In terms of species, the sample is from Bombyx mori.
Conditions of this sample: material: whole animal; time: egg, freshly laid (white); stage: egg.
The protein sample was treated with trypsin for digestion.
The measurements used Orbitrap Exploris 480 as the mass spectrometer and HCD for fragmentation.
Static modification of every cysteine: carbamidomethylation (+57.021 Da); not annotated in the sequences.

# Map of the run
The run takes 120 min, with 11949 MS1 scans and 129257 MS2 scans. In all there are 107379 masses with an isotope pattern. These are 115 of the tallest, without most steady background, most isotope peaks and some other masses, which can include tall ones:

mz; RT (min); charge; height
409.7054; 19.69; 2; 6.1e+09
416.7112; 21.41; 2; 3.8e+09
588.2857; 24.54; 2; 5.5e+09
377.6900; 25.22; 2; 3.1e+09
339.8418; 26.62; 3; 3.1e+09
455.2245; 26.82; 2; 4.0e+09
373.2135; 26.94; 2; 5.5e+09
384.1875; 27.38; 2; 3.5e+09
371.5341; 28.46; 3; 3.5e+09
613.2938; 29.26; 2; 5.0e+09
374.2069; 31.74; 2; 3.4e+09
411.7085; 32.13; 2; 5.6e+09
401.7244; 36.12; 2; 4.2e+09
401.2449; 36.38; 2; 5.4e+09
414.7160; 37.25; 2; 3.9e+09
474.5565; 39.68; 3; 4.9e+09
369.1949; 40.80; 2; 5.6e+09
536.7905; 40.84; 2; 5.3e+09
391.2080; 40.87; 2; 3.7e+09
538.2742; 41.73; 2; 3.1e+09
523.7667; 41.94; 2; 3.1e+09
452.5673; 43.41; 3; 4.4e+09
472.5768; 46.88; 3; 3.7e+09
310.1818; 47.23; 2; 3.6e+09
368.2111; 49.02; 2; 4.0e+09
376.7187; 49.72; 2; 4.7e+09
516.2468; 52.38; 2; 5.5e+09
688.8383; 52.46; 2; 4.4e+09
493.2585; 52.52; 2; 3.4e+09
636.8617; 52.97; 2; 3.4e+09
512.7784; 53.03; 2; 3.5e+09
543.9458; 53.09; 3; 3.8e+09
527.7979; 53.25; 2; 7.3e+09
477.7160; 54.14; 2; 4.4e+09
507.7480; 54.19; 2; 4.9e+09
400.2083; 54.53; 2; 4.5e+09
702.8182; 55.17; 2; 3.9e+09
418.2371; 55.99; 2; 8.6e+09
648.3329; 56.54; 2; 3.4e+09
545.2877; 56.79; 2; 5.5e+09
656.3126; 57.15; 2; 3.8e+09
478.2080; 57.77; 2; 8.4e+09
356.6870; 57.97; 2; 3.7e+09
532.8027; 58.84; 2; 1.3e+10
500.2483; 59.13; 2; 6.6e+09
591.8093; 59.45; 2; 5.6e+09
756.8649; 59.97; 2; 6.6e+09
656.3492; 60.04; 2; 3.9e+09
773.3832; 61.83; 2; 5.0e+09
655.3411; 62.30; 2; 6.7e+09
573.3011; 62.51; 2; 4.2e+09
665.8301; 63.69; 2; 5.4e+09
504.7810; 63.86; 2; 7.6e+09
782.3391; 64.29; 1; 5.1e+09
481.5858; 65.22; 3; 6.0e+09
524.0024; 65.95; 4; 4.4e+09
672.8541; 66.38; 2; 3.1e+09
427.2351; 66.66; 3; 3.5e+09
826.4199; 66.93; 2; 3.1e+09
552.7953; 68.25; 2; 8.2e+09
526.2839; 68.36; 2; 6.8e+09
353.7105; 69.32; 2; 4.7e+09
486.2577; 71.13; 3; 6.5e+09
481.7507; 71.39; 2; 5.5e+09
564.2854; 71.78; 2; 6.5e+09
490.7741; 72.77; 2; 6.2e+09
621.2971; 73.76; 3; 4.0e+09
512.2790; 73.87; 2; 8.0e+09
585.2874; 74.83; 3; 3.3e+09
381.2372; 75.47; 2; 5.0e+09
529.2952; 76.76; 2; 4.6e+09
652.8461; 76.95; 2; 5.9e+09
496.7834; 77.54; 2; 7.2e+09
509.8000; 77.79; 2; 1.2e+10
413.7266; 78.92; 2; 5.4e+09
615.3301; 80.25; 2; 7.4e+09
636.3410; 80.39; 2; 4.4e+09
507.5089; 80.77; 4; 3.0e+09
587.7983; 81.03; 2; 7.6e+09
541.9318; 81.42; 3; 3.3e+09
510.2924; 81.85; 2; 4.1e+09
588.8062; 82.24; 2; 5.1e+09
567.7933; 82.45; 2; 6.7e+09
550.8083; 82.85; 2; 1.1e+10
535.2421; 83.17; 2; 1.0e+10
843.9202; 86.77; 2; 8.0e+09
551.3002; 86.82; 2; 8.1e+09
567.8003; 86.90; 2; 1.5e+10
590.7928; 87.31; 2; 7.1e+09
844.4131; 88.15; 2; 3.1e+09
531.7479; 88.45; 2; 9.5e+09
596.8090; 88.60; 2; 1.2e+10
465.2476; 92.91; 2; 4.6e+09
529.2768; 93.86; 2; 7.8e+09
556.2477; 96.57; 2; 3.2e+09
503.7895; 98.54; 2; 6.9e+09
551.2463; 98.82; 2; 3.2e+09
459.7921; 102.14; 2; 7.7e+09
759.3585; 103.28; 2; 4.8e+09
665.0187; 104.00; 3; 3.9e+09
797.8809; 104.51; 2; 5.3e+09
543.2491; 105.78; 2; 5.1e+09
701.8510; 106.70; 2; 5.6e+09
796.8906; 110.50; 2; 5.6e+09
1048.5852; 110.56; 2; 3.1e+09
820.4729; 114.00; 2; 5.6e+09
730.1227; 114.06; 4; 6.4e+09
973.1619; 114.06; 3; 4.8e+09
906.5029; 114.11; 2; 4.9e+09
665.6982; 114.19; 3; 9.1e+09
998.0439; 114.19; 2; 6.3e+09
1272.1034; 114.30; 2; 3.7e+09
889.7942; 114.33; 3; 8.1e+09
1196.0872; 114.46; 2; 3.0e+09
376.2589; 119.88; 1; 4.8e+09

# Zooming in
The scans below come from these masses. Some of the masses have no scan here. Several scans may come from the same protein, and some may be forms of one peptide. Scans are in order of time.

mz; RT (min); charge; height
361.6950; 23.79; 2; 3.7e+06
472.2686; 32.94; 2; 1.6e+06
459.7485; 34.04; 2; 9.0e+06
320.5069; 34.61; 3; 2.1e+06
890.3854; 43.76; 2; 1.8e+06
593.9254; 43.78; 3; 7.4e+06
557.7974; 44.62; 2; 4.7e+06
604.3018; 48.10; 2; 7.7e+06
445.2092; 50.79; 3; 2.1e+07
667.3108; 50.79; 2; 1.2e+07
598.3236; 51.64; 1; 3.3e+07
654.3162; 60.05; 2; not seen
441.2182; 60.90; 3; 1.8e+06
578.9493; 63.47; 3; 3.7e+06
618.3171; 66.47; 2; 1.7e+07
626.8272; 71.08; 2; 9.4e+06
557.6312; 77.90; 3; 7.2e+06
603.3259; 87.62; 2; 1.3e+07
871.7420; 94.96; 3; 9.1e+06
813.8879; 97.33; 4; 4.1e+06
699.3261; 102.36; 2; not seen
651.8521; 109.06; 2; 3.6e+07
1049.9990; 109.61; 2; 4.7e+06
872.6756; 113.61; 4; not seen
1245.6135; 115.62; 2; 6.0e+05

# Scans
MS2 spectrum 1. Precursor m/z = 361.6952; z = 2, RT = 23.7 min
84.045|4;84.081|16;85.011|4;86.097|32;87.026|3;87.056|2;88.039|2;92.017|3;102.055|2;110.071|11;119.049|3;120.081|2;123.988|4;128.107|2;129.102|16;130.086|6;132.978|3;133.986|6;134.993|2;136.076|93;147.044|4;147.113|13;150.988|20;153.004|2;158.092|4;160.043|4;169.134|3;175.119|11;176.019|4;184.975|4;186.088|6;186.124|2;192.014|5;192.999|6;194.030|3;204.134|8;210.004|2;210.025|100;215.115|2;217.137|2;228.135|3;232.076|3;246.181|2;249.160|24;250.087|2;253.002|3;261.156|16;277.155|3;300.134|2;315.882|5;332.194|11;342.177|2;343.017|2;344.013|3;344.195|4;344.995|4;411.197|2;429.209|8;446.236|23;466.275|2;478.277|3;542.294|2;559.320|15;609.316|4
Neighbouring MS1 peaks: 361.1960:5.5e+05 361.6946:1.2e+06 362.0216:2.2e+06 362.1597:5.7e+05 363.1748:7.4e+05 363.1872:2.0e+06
Hits:
* YLNAGGK | firm
Peaks accounted for:
84.081 imm. K-NH3
86.097 imm. L/I
87.056 imm. N
129.102 y1-H2O
130.086 y1-NH3
136.076 imm. Y
147.113 y1
158.092 int. NA-CO
186.088 int. NA
186.124 y2-H2O
204.134 y2
228.135 int. LN
249.160 a2
261.156 y3
277.155 b2
332.194 y4
429.209 y5-NH3
446.236 y5
542.294 y6-NH3
559.320 y6

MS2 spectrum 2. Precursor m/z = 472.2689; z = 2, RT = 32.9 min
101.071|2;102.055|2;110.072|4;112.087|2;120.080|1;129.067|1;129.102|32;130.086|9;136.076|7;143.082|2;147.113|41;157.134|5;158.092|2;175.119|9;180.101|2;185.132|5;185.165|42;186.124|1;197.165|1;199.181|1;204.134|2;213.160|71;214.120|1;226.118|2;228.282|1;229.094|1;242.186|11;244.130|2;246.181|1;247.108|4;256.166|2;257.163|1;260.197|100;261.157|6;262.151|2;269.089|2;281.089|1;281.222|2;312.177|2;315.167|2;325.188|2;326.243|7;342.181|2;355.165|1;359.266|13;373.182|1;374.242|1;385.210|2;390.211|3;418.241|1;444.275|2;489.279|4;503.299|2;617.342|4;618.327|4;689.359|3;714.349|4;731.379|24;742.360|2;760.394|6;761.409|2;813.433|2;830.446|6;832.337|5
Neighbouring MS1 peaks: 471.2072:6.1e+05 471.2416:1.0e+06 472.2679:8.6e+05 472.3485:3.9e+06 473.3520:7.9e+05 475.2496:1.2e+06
Hits:
* IVNNLQSR | firm
Peaks accounted for:
101.071 imm. Q
112.087 imm. R-NH3
158.092 y1-NH3
175.119 y1
185.165 a2
213.160 b2
262.151 y2
373.182 y3-NH3
390.211 y3
503.299 y4
617.342 y5
714.349 y6-NH3
731.379 y6
830.446 y7

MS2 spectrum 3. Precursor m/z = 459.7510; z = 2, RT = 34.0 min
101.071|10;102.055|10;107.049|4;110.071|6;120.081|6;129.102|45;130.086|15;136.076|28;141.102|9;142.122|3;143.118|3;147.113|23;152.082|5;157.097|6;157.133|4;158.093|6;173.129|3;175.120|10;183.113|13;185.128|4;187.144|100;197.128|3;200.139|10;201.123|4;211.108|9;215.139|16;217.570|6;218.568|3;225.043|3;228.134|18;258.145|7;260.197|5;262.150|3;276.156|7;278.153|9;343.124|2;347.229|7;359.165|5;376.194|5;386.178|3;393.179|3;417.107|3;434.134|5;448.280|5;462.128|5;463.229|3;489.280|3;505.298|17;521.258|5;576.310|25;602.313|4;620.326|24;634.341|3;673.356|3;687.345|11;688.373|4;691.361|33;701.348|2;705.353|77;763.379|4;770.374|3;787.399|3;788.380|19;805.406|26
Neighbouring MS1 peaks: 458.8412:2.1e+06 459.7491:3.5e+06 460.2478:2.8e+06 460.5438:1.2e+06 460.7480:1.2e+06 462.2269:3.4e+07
Hits:
* INAN(+0.98)GTSLK | good
Peaks accounted for:
129.102 y1-H2O
130.086 y1-NH3
147.113 y1
200.139 a2
211.108 b2-NH3
228.134 b2
260.197 y2
347.229 y3
448.280 y4
505.298 y5
602.313 y6-H2O
620.326 y6
673.356 y7-H2O
691.361 y7
787.399 y8-H2O
788.380 y8-NH3
805.406 y8

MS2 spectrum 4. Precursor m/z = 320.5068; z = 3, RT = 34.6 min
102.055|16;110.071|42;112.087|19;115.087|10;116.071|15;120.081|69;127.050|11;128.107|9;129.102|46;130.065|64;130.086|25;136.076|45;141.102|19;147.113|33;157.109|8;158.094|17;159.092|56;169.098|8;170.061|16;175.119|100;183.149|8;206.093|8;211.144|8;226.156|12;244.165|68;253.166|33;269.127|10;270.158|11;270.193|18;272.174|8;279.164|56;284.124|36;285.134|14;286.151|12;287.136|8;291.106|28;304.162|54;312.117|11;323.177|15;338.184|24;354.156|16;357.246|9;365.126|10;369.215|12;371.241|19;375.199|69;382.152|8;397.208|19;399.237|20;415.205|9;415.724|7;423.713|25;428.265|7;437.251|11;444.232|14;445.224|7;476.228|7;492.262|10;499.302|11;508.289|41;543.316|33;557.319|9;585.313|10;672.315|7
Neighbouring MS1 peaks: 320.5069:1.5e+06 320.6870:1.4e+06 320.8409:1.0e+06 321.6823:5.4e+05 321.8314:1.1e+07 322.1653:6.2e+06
Hits:
* LREWAER | firm
Peaks accounted for:
102.055 imm. E
112.087 imm. R-NH3
157.109 y1-H2O
158.094 y1-NH3
159.092 imm. W
175.119 y1
253.166 b2-NH3
270.193 b2
286.151 y2-H2O
287.136 y2-NH3
304.162 y2
371.241 a3
375.199 y3
399.237 b3
415.205 y6-NH3^2
423.713 y6^2
557.319 a4
585.313 b4
672.315 y5-H2O

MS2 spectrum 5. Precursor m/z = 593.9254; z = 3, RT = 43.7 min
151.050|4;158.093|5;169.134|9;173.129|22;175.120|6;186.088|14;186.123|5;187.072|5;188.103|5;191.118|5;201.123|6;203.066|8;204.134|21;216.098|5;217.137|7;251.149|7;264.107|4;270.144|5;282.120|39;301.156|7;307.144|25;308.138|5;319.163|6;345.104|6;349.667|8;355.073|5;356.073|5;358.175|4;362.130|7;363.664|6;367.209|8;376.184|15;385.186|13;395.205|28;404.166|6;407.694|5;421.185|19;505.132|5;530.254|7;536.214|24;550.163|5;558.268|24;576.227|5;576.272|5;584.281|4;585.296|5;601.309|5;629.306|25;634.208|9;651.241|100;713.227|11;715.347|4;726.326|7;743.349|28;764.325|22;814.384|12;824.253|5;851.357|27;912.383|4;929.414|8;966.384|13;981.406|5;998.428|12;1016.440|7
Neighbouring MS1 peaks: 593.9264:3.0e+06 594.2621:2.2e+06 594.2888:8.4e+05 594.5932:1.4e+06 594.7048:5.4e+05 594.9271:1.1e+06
Hits:
* SGHLYANADSIDDNCK | firm
Peaks accounted for:
158.093 int. AN-CO
173.129 int. SI-CO
186.088 int. AN
187.072 int. AD
201.123 int. SI
203.066 int. DS
251.149 int. HL
264.107 b3-H2O
282.120 b3
307.144 y2
345.104 int. DDN
363.664 b7-NH3^2
367.209 a4
395.205 b4
407.694 b8^2
421.185 y3
505.132 int. DDNC
536.214 y4
558.268 b5
601.309 a6
629.306 b6
634.208 y5-NH3
651.241 y5
726.326 b7-NH3
743.349 b7
764.325 y6
814.384 b8
851.357 y7
912.383 b9-NH3
929.414 b9
966.384 y8
998.428 b10-H2O
1016.440 b10

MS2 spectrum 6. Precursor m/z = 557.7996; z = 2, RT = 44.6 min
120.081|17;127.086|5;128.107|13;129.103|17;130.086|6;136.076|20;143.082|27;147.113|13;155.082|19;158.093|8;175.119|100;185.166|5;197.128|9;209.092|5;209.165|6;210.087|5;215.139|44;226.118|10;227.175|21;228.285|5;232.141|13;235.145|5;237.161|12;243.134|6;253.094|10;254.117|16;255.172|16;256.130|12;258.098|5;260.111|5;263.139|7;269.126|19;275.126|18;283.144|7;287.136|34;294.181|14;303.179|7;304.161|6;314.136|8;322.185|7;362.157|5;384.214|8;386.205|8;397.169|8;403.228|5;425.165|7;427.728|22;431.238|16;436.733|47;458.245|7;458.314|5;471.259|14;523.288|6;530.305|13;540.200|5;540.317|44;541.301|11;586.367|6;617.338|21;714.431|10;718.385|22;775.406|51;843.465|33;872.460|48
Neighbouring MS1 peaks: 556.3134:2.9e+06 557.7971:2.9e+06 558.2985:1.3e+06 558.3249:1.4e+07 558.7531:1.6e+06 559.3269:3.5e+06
Hits:
* ELPGTSVQAGR | good
Peaks accounted for:
127.086 int. PG-CO
155.082 int. PG
158.093 y1-NH3
175.119 y1
215.139 a2
232.141 y2
243.134 b2
256.130 int. PGT
303.179 y3
386.205 int. SVQA
427.728 y9-H2O^2
431.238 y4
436.733 y9^2
530.305 y5
617.338 y6
718.385 y7
775.406 y8
872.460 y9

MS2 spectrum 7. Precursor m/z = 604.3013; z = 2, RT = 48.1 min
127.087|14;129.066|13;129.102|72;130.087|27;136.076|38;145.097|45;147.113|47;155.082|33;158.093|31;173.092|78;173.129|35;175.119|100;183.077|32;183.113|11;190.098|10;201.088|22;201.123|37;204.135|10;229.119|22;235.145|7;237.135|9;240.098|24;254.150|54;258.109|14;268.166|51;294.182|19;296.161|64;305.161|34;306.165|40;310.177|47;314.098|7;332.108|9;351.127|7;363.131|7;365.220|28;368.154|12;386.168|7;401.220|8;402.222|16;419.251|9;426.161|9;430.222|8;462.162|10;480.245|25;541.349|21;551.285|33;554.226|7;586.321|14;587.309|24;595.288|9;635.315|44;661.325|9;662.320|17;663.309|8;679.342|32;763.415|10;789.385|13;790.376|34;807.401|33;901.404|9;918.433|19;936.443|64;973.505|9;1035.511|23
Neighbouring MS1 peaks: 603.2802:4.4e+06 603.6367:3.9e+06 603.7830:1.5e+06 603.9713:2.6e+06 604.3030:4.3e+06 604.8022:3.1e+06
Hits:
* ATVEQQADAFK | firm
Peaks accounted for:
129.102 y1-H2O
130.087 y1-NH3
145.097 a2
147.113 y1
155.082 b2-H2O
173.092 b2
254.150 b3-H2O
258.109 int. ADA
294.182 y2
365.220 y3
386.168 int. EQQ
480.245 y4
551.285 y5
661.325 y6-H2O
662.320 y6-NH3
679.342 y6
789.385 y7-H2O
790.376 y7-NH3
807.401 y7
918.433 y8-H2O
936.443 y8
1035.511 y9

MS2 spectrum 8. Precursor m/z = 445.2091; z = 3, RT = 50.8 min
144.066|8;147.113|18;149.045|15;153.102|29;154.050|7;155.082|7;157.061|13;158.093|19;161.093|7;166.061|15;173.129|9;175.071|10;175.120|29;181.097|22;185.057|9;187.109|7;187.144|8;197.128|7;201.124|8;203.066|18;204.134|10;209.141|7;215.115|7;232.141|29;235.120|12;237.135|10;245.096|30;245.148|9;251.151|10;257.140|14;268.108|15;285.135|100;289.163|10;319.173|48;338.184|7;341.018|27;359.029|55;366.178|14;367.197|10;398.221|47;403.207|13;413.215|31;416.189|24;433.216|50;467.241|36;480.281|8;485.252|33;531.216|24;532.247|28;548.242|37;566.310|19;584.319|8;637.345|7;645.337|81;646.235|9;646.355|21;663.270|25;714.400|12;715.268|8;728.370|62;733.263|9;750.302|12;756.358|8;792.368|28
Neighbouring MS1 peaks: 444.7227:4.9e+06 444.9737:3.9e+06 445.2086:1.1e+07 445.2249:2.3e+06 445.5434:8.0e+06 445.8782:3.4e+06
Hits:
* FHISVSDDNSGR | firm
Peaks accounted for:
158.093 y1-NH3
173.129 int. IS-CO
175.071 int. SD-CO
175.120 y1
185.057 int. SD-H2O
187.109 int. SV
201.124 int. IS
203.066 int. SD
215.115 y2-NH3
232.141 y2
251.151 int. HI
257.140 a2
285.135 b2
319.173 y3
338.184 int. HIS
398.221 b3
416.189 y4-NH3
433.216 y4
467.241 b4-H2O
485.252 b4
531.216 y5-NH3
548.242 y5
566.310 b5-H2O
584.319 b5
663.270 y6
750.302 y7

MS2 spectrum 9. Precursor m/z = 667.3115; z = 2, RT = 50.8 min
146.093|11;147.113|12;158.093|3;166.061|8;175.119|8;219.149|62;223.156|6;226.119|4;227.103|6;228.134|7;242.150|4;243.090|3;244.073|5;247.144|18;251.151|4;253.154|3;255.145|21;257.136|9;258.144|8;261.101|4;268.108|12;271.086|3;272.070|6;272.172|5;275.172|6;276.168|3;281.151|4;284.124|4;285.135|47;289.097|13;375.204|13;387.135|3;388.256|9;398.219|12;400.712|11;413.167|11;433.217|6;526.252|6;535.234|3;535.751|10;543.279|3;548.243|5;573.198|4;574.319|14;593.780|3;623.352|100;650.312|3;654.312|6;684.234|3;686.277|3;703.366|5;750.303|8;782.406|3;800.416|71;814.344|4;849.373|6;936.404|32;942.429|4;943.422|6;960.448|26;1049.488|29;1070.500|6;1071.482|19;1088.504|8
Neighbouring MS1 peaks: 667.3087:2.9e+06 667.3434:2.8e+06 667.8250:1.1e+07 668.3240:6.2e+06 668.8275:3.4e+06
The same neutral mass as scan 8, at another charge and at about the same time. Shared peaks include scan 8's b2, b3, y1, y4, y5 and y7.
Hits:
* FHISVSDDNSGR | firm
Peaks accounted for:
158.093 y1-NH3
175.119 y1
285.135 b2
398.219 b3
433.217 y4
548.243 y5
593.780 y11^2
750.303 y7
849.373 y8
936.404 y9
1049.488 y10

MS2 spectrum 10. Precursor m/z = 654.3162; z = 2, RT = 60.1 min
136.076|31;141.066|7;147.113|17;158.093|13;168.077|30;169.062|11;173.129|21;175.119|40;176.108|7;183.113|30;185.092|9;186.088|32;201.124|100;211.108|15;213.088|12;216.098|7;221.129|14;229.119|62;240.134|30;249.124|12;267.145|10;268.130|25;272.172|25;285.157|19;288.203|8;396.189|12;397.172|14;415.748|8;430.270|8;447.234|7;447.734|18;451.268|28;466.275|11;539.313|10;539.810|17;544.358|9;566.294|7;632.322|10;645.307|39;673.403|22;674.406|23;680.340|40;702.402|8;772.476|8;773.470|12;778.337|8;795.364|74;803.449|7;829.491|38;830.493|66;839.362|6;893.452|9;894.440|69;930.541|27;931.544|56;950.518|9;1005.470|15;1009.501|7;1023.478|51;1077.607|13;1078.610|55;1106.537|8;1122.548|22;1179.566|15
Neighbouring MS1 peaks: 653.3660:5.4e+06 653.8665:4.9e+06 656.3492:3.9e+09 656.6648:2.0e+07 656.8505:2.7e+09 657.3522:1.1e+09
Hits:
* QGVEVDNDYIR | firm
Peaks accounted for:
136.076 imm. Y
158.093 a2
168.077 b2-H2O
169.062 b2-NH3
175.119 y1
186.088 b2
201.124 int. VE-CO
211.108 int. VE-H2O
229.119 int. VE
267.145 b3-H2O
268.130 b3-NH3
285.157 b3
288.203 y2
396.189 b4-H2O
397.172 b4-NH3
451.268 y3
566.294 y4
645.307 parent-H2O^2
680.340 y5
778.337 y6-NH3
795.364 y6
839.362 b8-H2O
894.440 y7
1005.470 y8-H2O
1023.478 y8
1122.548 y9
1179.566 y10

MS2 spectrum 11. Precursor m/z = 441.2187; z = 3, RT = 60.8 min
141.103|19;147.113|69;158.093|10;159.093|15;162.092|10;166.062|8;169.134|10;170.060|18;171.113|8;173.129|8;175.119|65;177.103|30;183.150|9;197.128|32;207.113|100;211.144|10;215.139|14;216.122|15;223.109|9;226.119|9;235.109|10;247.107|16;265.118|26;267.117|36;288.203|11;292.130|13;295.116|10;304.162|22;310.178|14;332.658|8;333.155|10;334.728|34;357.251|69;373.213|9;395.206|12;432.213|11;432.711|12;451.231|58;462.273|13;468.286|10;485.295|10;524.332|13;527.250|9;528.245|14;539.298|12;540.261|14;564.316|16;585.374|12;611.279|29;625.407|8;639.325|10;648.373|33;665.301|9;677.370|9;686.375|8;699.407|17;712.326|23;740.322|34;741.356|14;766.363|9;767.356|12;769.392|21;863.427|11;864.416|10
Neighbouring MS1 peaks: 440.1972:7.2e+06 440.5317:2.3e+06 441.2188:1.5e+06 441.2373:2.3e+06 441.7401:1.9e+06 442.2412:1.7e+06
Hits:
* ELDRDELFER | firm
Peaks accounted for:
158.093 y1-NH3
175.119 y1
215.139 a2
226.119 y3^2
304.162 y2
451.231 y3
540.261 y8^2
564.316 y4
611.279 b5-H2O
740.322 b6-H2O

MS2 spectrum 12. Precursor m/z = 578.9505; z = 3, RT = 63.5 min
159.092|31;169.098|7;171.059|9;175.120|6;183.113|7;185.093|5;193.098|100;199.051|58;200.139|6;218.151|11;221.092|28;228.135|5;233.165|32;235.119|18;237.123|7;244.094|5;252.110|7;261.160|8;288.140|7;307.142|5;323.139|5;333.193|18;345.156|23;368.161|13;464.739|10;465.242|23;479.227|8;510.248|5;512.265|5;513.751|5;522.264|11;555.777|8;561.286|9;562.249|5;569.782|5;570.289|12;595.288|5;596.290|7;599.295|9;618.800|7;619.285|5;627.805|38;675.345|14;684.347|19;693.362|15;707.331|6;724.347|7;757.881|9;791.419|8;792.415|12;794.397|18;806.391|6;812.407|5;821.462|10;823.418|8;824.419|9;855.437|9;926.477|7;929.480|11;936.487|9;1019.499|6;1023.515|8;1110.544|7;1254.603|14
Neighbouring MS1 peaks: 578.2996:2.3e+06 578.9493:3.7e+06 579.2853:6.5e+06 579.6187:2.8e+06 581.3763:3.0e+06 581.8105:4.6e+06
Hits:
* GYFLGSSSDKLTCTAK | firm
Peaks accounted for:
193.098 a2
200.139 y2-H2O
218.151 y2
221.092 b2
233.165 int. FL-CO
261.160 int. FL
368.161 b3
479.227 y4
512.265 y9^2
555.777 y10^2
599.295 y11^2
618.800 y12-H2O^2
619.285 y12-NH3^2
627.805 y12^2
675.345 y6-H2O
684.347 y13^2
693.362 y6
757.881 y14^2
821.462 y7
936.487 y8
1023.515 y9
1110.544 y10
1254.603 y12

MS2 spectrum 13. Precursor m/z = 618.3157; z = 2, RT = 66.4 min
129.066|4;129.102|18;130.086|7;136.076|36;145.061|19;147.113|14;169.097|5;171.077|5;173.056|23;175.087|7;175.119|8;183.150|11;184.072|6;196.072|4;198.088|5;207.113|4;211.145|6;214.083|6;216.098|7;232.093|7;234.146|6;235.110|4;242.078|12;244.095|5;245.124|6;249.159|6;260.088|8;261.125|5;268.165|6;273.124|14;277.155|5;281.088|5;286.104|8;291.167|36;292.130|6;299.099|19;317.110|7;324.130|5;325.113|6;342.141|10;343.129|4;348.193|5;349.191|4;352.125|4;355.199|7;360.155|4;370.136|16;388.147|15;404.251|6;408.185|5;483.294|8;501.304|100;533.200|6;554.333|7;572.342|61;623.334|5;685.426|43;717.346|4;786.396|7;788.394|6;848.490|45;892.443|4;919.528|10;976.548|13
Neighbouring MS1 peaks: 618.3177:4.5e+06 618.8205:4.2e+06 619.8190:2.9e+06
Hits:
* DGSGAYLAPIGSK | firm
Peaks accounted for:
129.066 int. GA
129.102 y1-H2O
130.086 y1-NH3
136.076 imm. Y
145.061 a2
147.113 y1
169.097 int. AP
173.056 b2
183.150 int. PI-CO
198.088 int. SGA-H2O
207.113 int. AY-CO
211.145 int. PI
216.098 int. SGA
232.093 a3
234.146 y2
235.110 int. AY
242.078 b3-H2O
249.159 int. YL-CO
260.088 b3
268.165 int. PIG
277.155 int. YL
291.167 y3
292.130 int. GAY
299.099 b4-H2O
317.110 b4
348.193 int. AYL
355.199 int. PIGS
360.155 a5
370.136 b5-H2O
388.147 b5
404.251 y4
483.294 y5-H2O
501.304 y5
533.200 b6-H2O
554.333 y6-H2O
572.342 y6
685.426 y7
848.490 y8
919.528 y9
976.548 y10

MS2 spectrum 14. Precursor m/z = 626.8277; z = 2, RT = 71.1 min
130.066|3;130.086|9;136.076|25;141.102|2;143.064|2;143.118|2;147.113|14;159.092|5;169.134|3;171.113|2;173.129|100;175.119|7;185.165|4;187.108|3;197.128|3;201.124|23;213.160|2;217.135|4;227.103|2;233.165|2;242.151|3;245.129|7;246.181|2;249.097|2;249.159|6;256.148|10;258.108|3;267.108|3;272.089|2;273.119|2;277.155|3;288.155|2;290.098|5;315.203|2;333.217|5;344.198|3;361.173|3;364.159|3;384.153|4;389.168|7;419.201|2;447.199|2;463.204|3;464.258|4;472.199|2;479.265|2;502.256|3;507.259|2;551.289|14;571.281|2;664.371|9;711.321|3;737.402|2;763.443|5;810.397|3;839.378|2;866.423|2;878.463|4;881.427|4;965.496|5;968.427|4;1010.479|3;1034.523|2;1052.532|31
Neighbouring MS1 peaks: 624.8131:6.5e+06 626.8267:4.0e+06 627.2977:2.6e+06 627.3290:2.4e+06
Hits:
* TVSSDVISMSVK | firm
Peaks accounted for:
130.086 y1-NH3
147.113 y1
173.129 a2
185.165 int. VI-CO
187.108 int. VS
201.124 b2
213.160 int. VI
246.181 y2
272.089 int. SSD-H2O
288.155 b3
290.098 int. SSD
315.203 y3-H2O
333.217 y3
389.168 int. VSSD
464.258 y4
472.199 b5-H2O
551.289 y5
571.281 b6-H2O
664.371 y6
763.443 y7
878.463 y8
965.496 y9
1034.523 y10-H2O
1052.532 y10

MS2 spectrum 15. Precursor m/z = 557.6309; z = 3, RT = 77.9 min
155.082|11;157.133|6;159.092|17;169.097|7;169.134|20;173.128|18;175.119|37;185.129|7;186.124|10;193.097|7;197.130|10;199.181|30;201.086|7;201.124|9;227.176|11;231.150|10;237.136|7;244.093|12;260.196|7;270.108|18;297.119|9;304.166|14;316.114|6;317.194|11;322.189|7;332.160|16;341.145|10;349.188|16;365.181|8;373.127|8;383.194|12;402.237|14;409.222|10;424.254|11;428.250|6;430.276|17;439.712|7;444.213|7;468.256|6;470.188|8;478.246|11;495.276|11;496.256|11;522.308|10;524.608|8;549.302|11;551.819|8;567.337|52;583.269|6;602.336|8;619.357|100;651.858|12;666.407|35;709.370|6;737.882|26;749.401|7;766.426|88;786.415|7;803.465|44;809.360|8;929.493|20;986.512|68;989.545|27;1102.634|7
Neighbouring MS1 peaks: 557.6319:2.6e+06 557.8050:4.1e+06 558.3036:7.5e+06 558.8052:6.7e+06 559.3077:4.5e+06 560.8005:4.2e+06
Hits:
* VPGDAELWHVHLAAR | firm
Peaks accounted for:
159.092 imm. W
169.134 a2
175.119 y1
197.130 b2
244.093 int. GDA
270.108 int. PGD
316.114 int. DAE
317.194 y3
322.189 int. HLA
341.145 int. PGDA
402.237 y7^2
430.276 y4
470.188 int. PGDAE
495.276 y8^2
524.608 y14^3
551.819 y9^2
567.337 y5
651.858 y11^2
666.407 y6
709.370 y12^2
737.882 y13^2
786.415 y14^2
803.465 y7
989.545 y8
1102.634 y9

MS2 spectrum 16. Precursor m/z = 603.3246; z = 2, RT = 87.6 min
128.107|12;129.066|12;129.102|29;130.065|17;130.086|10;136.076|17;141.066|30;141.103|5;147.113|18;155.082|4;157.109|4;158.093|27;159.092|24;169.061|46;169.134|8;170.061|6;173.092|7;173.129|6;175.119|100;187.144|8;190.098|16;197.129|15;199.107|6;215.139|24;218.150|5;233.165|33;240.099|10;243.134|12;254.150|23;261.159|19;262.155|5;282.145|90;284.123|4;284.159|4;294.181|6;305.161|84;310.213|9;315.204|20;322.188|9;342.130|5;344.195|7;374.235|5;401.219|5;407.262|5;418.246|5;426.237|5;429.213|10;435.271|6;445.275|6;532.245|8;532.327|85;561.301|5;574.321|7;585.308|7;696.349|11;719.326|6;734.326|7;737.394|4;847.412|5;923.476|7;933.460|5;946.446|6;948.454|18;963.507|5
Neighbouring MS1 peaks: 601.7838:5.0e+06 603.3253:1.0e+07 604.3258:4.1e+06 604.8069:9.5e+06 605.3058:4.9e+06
Hits:
* LEEFIEALNK | good
Peaks accounted for:
129.102 y1-H2O
130.086 y1-NH3
147.113 y1
215.139 a2
243.134 b2
261.159 y2
374.235 y3
445.275 y4
574.321 y5
963.507 y8

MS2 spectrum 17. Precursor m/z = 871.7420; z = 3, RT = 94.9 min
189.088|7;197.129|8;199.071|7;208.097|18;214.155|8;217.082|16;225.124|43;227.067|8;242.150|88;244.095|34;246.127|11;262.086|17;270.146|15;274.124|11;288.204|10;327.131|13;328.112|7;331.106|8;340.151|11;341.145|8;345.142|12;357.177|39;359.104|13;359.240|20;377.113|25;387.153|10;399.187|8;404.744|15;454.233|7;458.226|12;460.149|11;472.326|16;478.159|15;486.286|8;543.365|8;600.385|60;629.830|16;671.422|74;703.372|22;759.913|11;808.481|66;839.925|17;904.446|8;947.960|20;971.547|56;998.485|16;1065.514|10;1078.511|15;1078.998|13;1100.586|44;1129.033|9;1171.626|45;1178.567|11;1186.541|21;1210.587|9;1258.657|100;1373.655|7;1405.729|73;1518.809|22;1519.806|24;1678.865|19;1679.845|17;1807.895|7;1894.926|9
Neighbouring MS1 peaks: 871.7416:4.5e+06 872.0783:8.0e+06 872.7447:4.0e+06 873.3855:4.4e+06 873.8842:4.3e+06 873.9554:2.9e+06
Hits:
* LQDTCTSECLFSAEYHAGALALR | firm
Peaks accounted for:
189.088 int. TS
199.071 int. DT-H2O
214.155 a2
217.082 int. DT
225.124 b2-NH3
242.150 b2
244.095 int. QD
246.127 int. CL-CO
262.086 int. TC
274.124 int. CL
288.204 y2
327.131 int. QDT-H2O
340.151 b3-NH3
345.142 int. QDT
357.177 b3
359.104 int. DTC-H2O
359.240 y3
377.113 int. DTC
404.744 y8^2
458.226 b4
472.326 y4
478.159 int. DTCT
543.365 y5
600.385 y6
629.830 y12^2
671.422 y7
703.372 y13^2
759.913 y14^2
808.481 y8
839.925 y15^2
904.446 y16^2
947.960 y17^2
971.547 y9
998.485 y18^2
1078.511 y19^2
1100.586 y10
1129.033 y20^2
1171.626 y11
1186.541 y21^2
1258.657 y12
1405.729 y13
1518.809 y14
1519.806 y14 iso1
1807.895 y16
1894.926 y17

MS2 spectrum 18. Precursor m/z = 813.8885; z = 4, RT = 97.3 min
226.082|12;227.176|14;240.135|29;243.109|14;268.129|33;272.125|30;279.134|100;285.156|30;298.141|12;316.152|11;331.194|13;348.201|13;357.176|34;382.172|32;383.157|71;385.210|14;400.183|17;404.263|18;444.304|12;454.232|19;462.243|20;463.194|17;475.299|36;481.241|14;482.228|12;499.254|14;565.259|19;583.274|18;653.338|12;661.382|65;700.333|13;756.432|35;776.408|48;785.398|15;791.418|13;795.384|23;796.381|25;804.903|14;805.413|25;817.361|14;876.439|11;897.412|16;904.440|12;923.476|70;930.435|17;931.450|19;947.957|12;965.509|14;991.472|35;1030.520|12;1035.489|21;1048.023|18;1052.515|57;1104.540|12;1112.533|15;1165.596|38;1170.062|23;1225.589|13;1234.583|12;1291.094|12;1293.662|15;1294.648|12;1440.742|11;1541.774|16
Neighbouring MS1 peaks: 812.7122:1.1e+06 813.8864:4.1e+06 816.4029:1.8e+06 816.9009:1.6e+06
Hits:
* QGVDVTANQDEISSHETFQLEFDWATKR at M+1 | firm
Peaks accounted for:
243.109 int. NQ
268.129 b3-NH3
272.125 int. GVD
285.156 b3
298.141 int. DVT-H2O
316.152 int. DVT
331.194 y5^2
382.172 b4-H2O
383.157 b4-NH3
400.183 b4
404.263 y3
462.243 y7^2
475.299 y4
481.241 b5-H2O
482.228 b5-NH3
499.254 b5
583.274 b6-NH3
653.338 b7-H2O
661.382 y5
776.408 y6
897.412 b17-H2O^2
904.440 y14^2
923.476 y7
947.957 y15^2
991.472 y16^2
1035.489 y8-NH3
1048.023 y17^2
1052.515 y8
1112.533 y18^2
1165.596 y9
1170.062 y19^2
1225.589 y20-NH3^2
1291.094 y21^2
1293.662 y10
1440.742 y11
1541.774 y12

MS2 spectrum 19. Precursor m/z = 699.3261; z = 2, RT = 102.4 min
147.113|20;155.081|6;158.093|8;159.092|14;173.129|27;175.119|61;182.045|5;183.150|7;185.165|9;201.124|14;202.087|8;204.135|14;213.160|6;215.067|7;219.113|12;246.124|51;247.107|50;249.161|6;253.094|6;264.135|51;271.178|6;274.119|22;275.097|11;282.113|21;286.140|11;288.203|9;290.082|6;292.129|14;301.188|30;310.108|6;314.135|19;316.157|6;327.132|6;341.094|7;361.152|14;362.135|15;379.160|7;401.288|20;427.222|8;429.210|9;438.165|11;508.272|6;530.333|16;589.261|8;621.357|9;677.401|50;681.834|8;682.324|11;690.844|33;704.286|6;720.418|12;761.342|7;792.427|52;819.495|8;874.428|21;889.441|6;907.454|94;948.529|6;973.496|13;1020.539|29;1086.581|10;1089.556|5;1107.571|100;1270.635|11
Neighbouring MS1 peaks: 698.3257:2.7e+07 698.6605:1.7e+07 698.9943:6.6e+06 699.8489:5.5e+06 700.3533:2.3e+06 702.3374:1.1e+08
Hits:
* ECCEVVLFWR | good
Peaks accounted for:
158.093 y1-NH3
159.092 imm. W
175.119 y1
290.082 b2
508.272 y3
621.357 y4
720.418 y5
819.495 y6
948.529 y7

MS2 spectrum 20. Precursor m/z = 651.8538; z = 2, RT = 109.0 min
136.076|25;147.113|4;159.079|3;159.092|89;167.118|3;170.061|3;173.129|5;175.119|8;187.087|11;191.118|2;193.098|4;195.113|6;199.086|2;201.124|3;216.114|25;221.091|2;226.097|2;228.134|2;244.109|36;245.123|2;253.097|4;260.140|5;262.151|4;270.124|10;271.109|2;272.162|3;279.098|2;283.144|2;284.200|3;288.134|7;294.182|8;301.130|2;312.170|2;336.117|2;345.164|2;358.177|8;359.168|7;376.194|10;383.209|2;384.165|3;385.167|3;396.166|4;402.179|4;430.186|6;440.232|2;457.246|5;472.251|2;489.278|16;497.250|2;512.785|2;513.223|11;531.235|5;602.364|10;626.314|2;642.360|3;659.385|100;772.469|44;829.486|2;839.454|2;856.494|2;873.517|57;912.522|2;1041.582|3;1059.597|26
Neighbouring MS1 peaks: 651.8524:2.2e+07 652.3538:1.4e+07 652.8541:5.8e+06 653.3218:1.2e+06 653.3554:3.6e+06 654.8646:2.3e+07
Hits:
* GWWTIGLINSR | firm
Peaks accounted for:
159.092 imm. W
175.119 y1
216.114 a2
226.097 b2-H2O
228.134 int. IN
244.109 b2
245.123 y2-NH3
260.140 int. WT-CO
262.151 y2
270.124 int. WT-H2O
272.162 int. TIG
288.134 int. WT
359.168 y3-NH3
376.194 y3
430.186 b3
472.251 y4-NH3
489.278 y4
513.223 b4-H2O
531.235 b4
602.364 y5
626.314 b5-H2O
642.360 y6-NH3
659.385 y6
772.469 y7
856.494 y8-NH3
873.517 y8
1041.582 y9-H2O
1059.597 y9

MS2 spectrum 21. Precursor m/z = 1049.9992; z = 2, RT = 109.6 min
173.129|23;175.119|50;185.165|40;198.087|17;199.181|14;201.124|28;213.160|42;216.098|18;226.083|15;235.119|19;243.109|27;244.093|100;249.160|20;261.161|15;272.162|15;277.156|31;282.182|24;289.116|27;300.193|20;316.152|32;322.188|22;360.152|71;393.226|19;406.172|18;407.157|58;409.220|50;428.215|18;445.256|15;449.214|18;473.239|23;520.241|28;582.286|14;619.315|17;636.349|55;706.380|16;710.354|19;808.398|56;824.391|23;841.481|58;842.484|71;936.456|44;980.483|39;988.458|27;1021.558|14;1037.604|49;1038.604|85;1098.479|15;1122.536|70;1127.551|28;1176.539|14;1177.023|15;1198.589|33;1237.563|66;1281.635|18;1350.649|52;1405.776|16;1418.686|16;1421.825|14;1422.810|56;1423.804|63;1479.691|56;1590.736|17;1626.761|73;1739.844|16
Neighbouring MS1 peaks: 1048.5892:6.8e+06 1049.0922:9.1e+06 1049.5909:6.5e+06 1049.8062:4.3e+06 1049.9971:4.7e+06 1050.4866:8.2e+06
Hits:
* SSNALFELDWQGDGSVAFR | firm
Peaks accounted for:
175.119 y1
289.116 b3
322.188 y2
360.152 b4
393.226 y3
473.239 b5
636.349 y6
808.398 y8
936.456 y9
1122.536 y10
1237.563 y11
1350.649 y12
1479.691 y13
1626.761 y14
1739.844 y15

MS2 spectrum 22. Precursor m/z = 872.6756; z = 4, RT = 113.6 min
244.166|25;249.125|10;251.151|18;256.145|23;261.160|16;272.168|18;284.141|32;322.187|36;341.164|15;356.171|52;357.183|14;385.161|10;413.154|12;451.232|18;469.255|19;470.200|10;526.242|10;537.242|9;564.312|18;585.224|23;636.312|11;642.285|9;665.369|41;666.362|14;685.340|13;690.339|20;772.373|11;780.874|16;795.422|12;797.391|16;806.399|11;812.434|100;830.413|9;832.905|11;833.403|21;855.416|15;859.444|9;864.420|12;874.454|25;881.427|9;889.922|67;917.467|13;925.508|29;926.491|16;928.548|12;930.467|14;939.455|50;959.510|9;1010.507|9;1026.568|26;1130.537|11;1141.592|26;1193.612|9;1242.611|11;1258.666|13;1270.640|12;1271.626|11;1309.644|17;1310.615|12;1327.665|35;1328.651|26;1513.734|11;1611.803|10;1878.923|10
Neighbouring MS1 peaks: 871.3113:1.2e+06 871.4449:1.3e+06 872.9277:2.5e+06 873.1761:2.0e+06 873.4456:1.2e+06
Hits:
* FAHLSESLDEIHVDANVPWGEDTLFTLEFR | firm
Peaks accounted for:
249.125 int. FT
251.151 int. HL
256.145 int. PW-CO
261.160 int. LF
284.141 int. PW
322.187 y2
341.164 int. PWG
356.171 b3
451.232 y3
469.255 b4
564.312 y4
665.369 y5
685.340 b6
690.339 b12^2
772.373 b7
797.391 b14^2
812.434 y6
832.905 b15^2
833.403 b15^2 iso1
855.416 y14^2
889.922 b16^2
925.508 y7
930.467 b17-H2O^2
939.455 b17^2
1026.568 y8
1141.592 y9
1242.611 b11
1270.640 y10
1309.644 y11-H2O
1310.615 y11-NH3
1327.665 y11
1513.734 y12

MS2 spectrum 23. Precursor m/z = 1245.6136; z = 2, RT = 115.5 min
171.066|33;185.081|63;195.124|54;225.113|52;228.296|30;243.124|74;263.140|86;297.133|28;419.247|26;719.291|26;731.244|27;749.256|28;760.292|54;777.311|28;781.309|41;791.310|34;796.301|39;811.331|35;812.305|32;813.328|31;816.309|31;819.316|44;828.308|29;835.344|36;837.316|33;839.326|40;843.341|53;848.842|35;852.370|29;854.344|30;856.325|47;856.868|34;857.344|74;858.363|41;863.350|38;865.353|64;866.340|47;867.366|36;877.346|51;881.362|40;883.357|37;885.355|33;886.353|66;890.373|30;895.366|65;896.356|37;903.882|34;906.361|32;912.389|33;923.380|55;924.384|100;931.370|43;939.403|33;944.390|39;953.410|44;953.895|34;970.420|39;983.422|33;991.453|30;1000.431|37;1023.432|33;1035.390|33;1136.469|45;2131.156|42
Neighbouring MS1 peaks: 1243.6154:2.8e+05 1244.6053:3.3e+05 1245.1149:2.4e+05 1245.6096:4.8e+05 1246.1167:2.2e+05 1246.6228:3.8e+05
Hits: unidentified

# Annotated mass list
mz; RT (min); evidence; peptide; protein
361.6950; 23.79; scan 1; YLNAGGK; Fascin (A0A8R2M300)
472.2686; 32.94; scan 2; IVNNLQSR; Dynamin-like GTPase OPA1, mitochondrial (A0A8R2DJB1)
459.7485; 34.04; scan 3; INAN(+0.98)GTSLK; Fascin (A0A8R2M300)
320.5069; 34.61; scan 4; LREWAER; Dynamin-like GTPase OPA1, mitochondrial (A0A8R2DJB1)
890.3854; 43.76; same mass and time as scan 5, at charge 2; SGHLYANADSIDDNCK; Fascin (A0A8R2M300)
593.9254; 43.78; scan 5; SGHLYANADSIDDNCK; Fascin (A0A8R2M300)
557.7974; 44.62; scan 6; ELPGTSVQAGR; Dynamin-like GTPase OPA1, mitochondrial (A0A8R2DJB1)
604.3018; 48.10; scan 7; ATVEQQADAFK; Dynamin-like GTPase OPA1, mitochondrial (A0A8R2DJB1)
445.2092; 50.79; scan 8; FHISVSDDNSGR; Fascin (A0A8R2M300)
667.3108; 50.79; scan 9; FHISVSDDNSGR; Fascin (A0A8R2M300)
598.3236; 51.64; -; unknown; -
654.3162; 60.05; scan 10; QGVEVDNDYIR; Dynamin-like GTPase OPA1, mitochondrial (A0A8R2DJB1)
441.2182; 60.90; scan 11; ELDRDELFER; Dynamin-like GTPase OPA1, mitochondrial (A0A8R2DJB1)
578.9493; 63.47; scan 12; GYFLGSSSDKLTCTAK; Fascin (A0A8R2M300)
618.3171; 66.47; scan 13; DGSGAYLAPIGSK; Fascin (A0A8R2M300)
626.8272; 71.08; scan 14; TVSSDVISMSVK; Dynamin-like GTPase OPA1, mitochondrial (A0A8R2DJB1)
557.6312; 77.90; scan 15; VPGDAELWHVHLAAR; Fascin (A0A8R2M300)
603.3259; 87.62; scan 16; LEEFIEALNK; Dynamin-like GTPase OPA1, mitochondrial (A0A8R2DJB1)
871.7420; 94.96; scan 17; LQDTCTSECLFSAEYHAGALALR; Fascin (A0A8R2M300)
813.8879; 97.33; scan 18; QGVDVTANQDEISSHETFQLEFDWATKR at M+1; Fascin (A0A8R2M300)
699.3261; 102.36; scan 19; ECCEVVLFWR; Dynamin-like GTPase OPA1, mitochondrial (A0A8R2DJB1)
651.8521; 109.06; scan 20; GWWTIGLINSR; Fascin (A0A8R2M300)
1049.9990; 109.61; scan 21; SSNALFELDWQGDGSVAFR; Fascin (A0A8R2M300)
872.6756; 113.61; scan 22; FAHLSESLDEIHVDANVPWGEDTLFTLEFR; Fascin (A0A8R2M300)
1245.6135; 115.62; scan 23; unknown; -

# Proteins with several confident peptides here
- Scans 1, 3, 5, 8, 9, 12, 13, 15, 17, 18, 20, 21 and 22: 12 peptides of Fascin (A0A8R2M300). These scans cover residues 23-33, 46-54, 104-115, 124-154, 167-196, 212-254, 294-321, 348-366 and 378-393 of its 511 residues.
- Scans 2, 4, 6, 7, 10, 11, 14, 16 and 19: 9 peptides of Dynamin-like GTPase OPA1, mitochondrial (A0A8R2DJB1). These scans cover residues 176-183, 363-374, 545-555, 574-583, 672-689, 832-842, 880-889 and 956-965 of its 967 residues.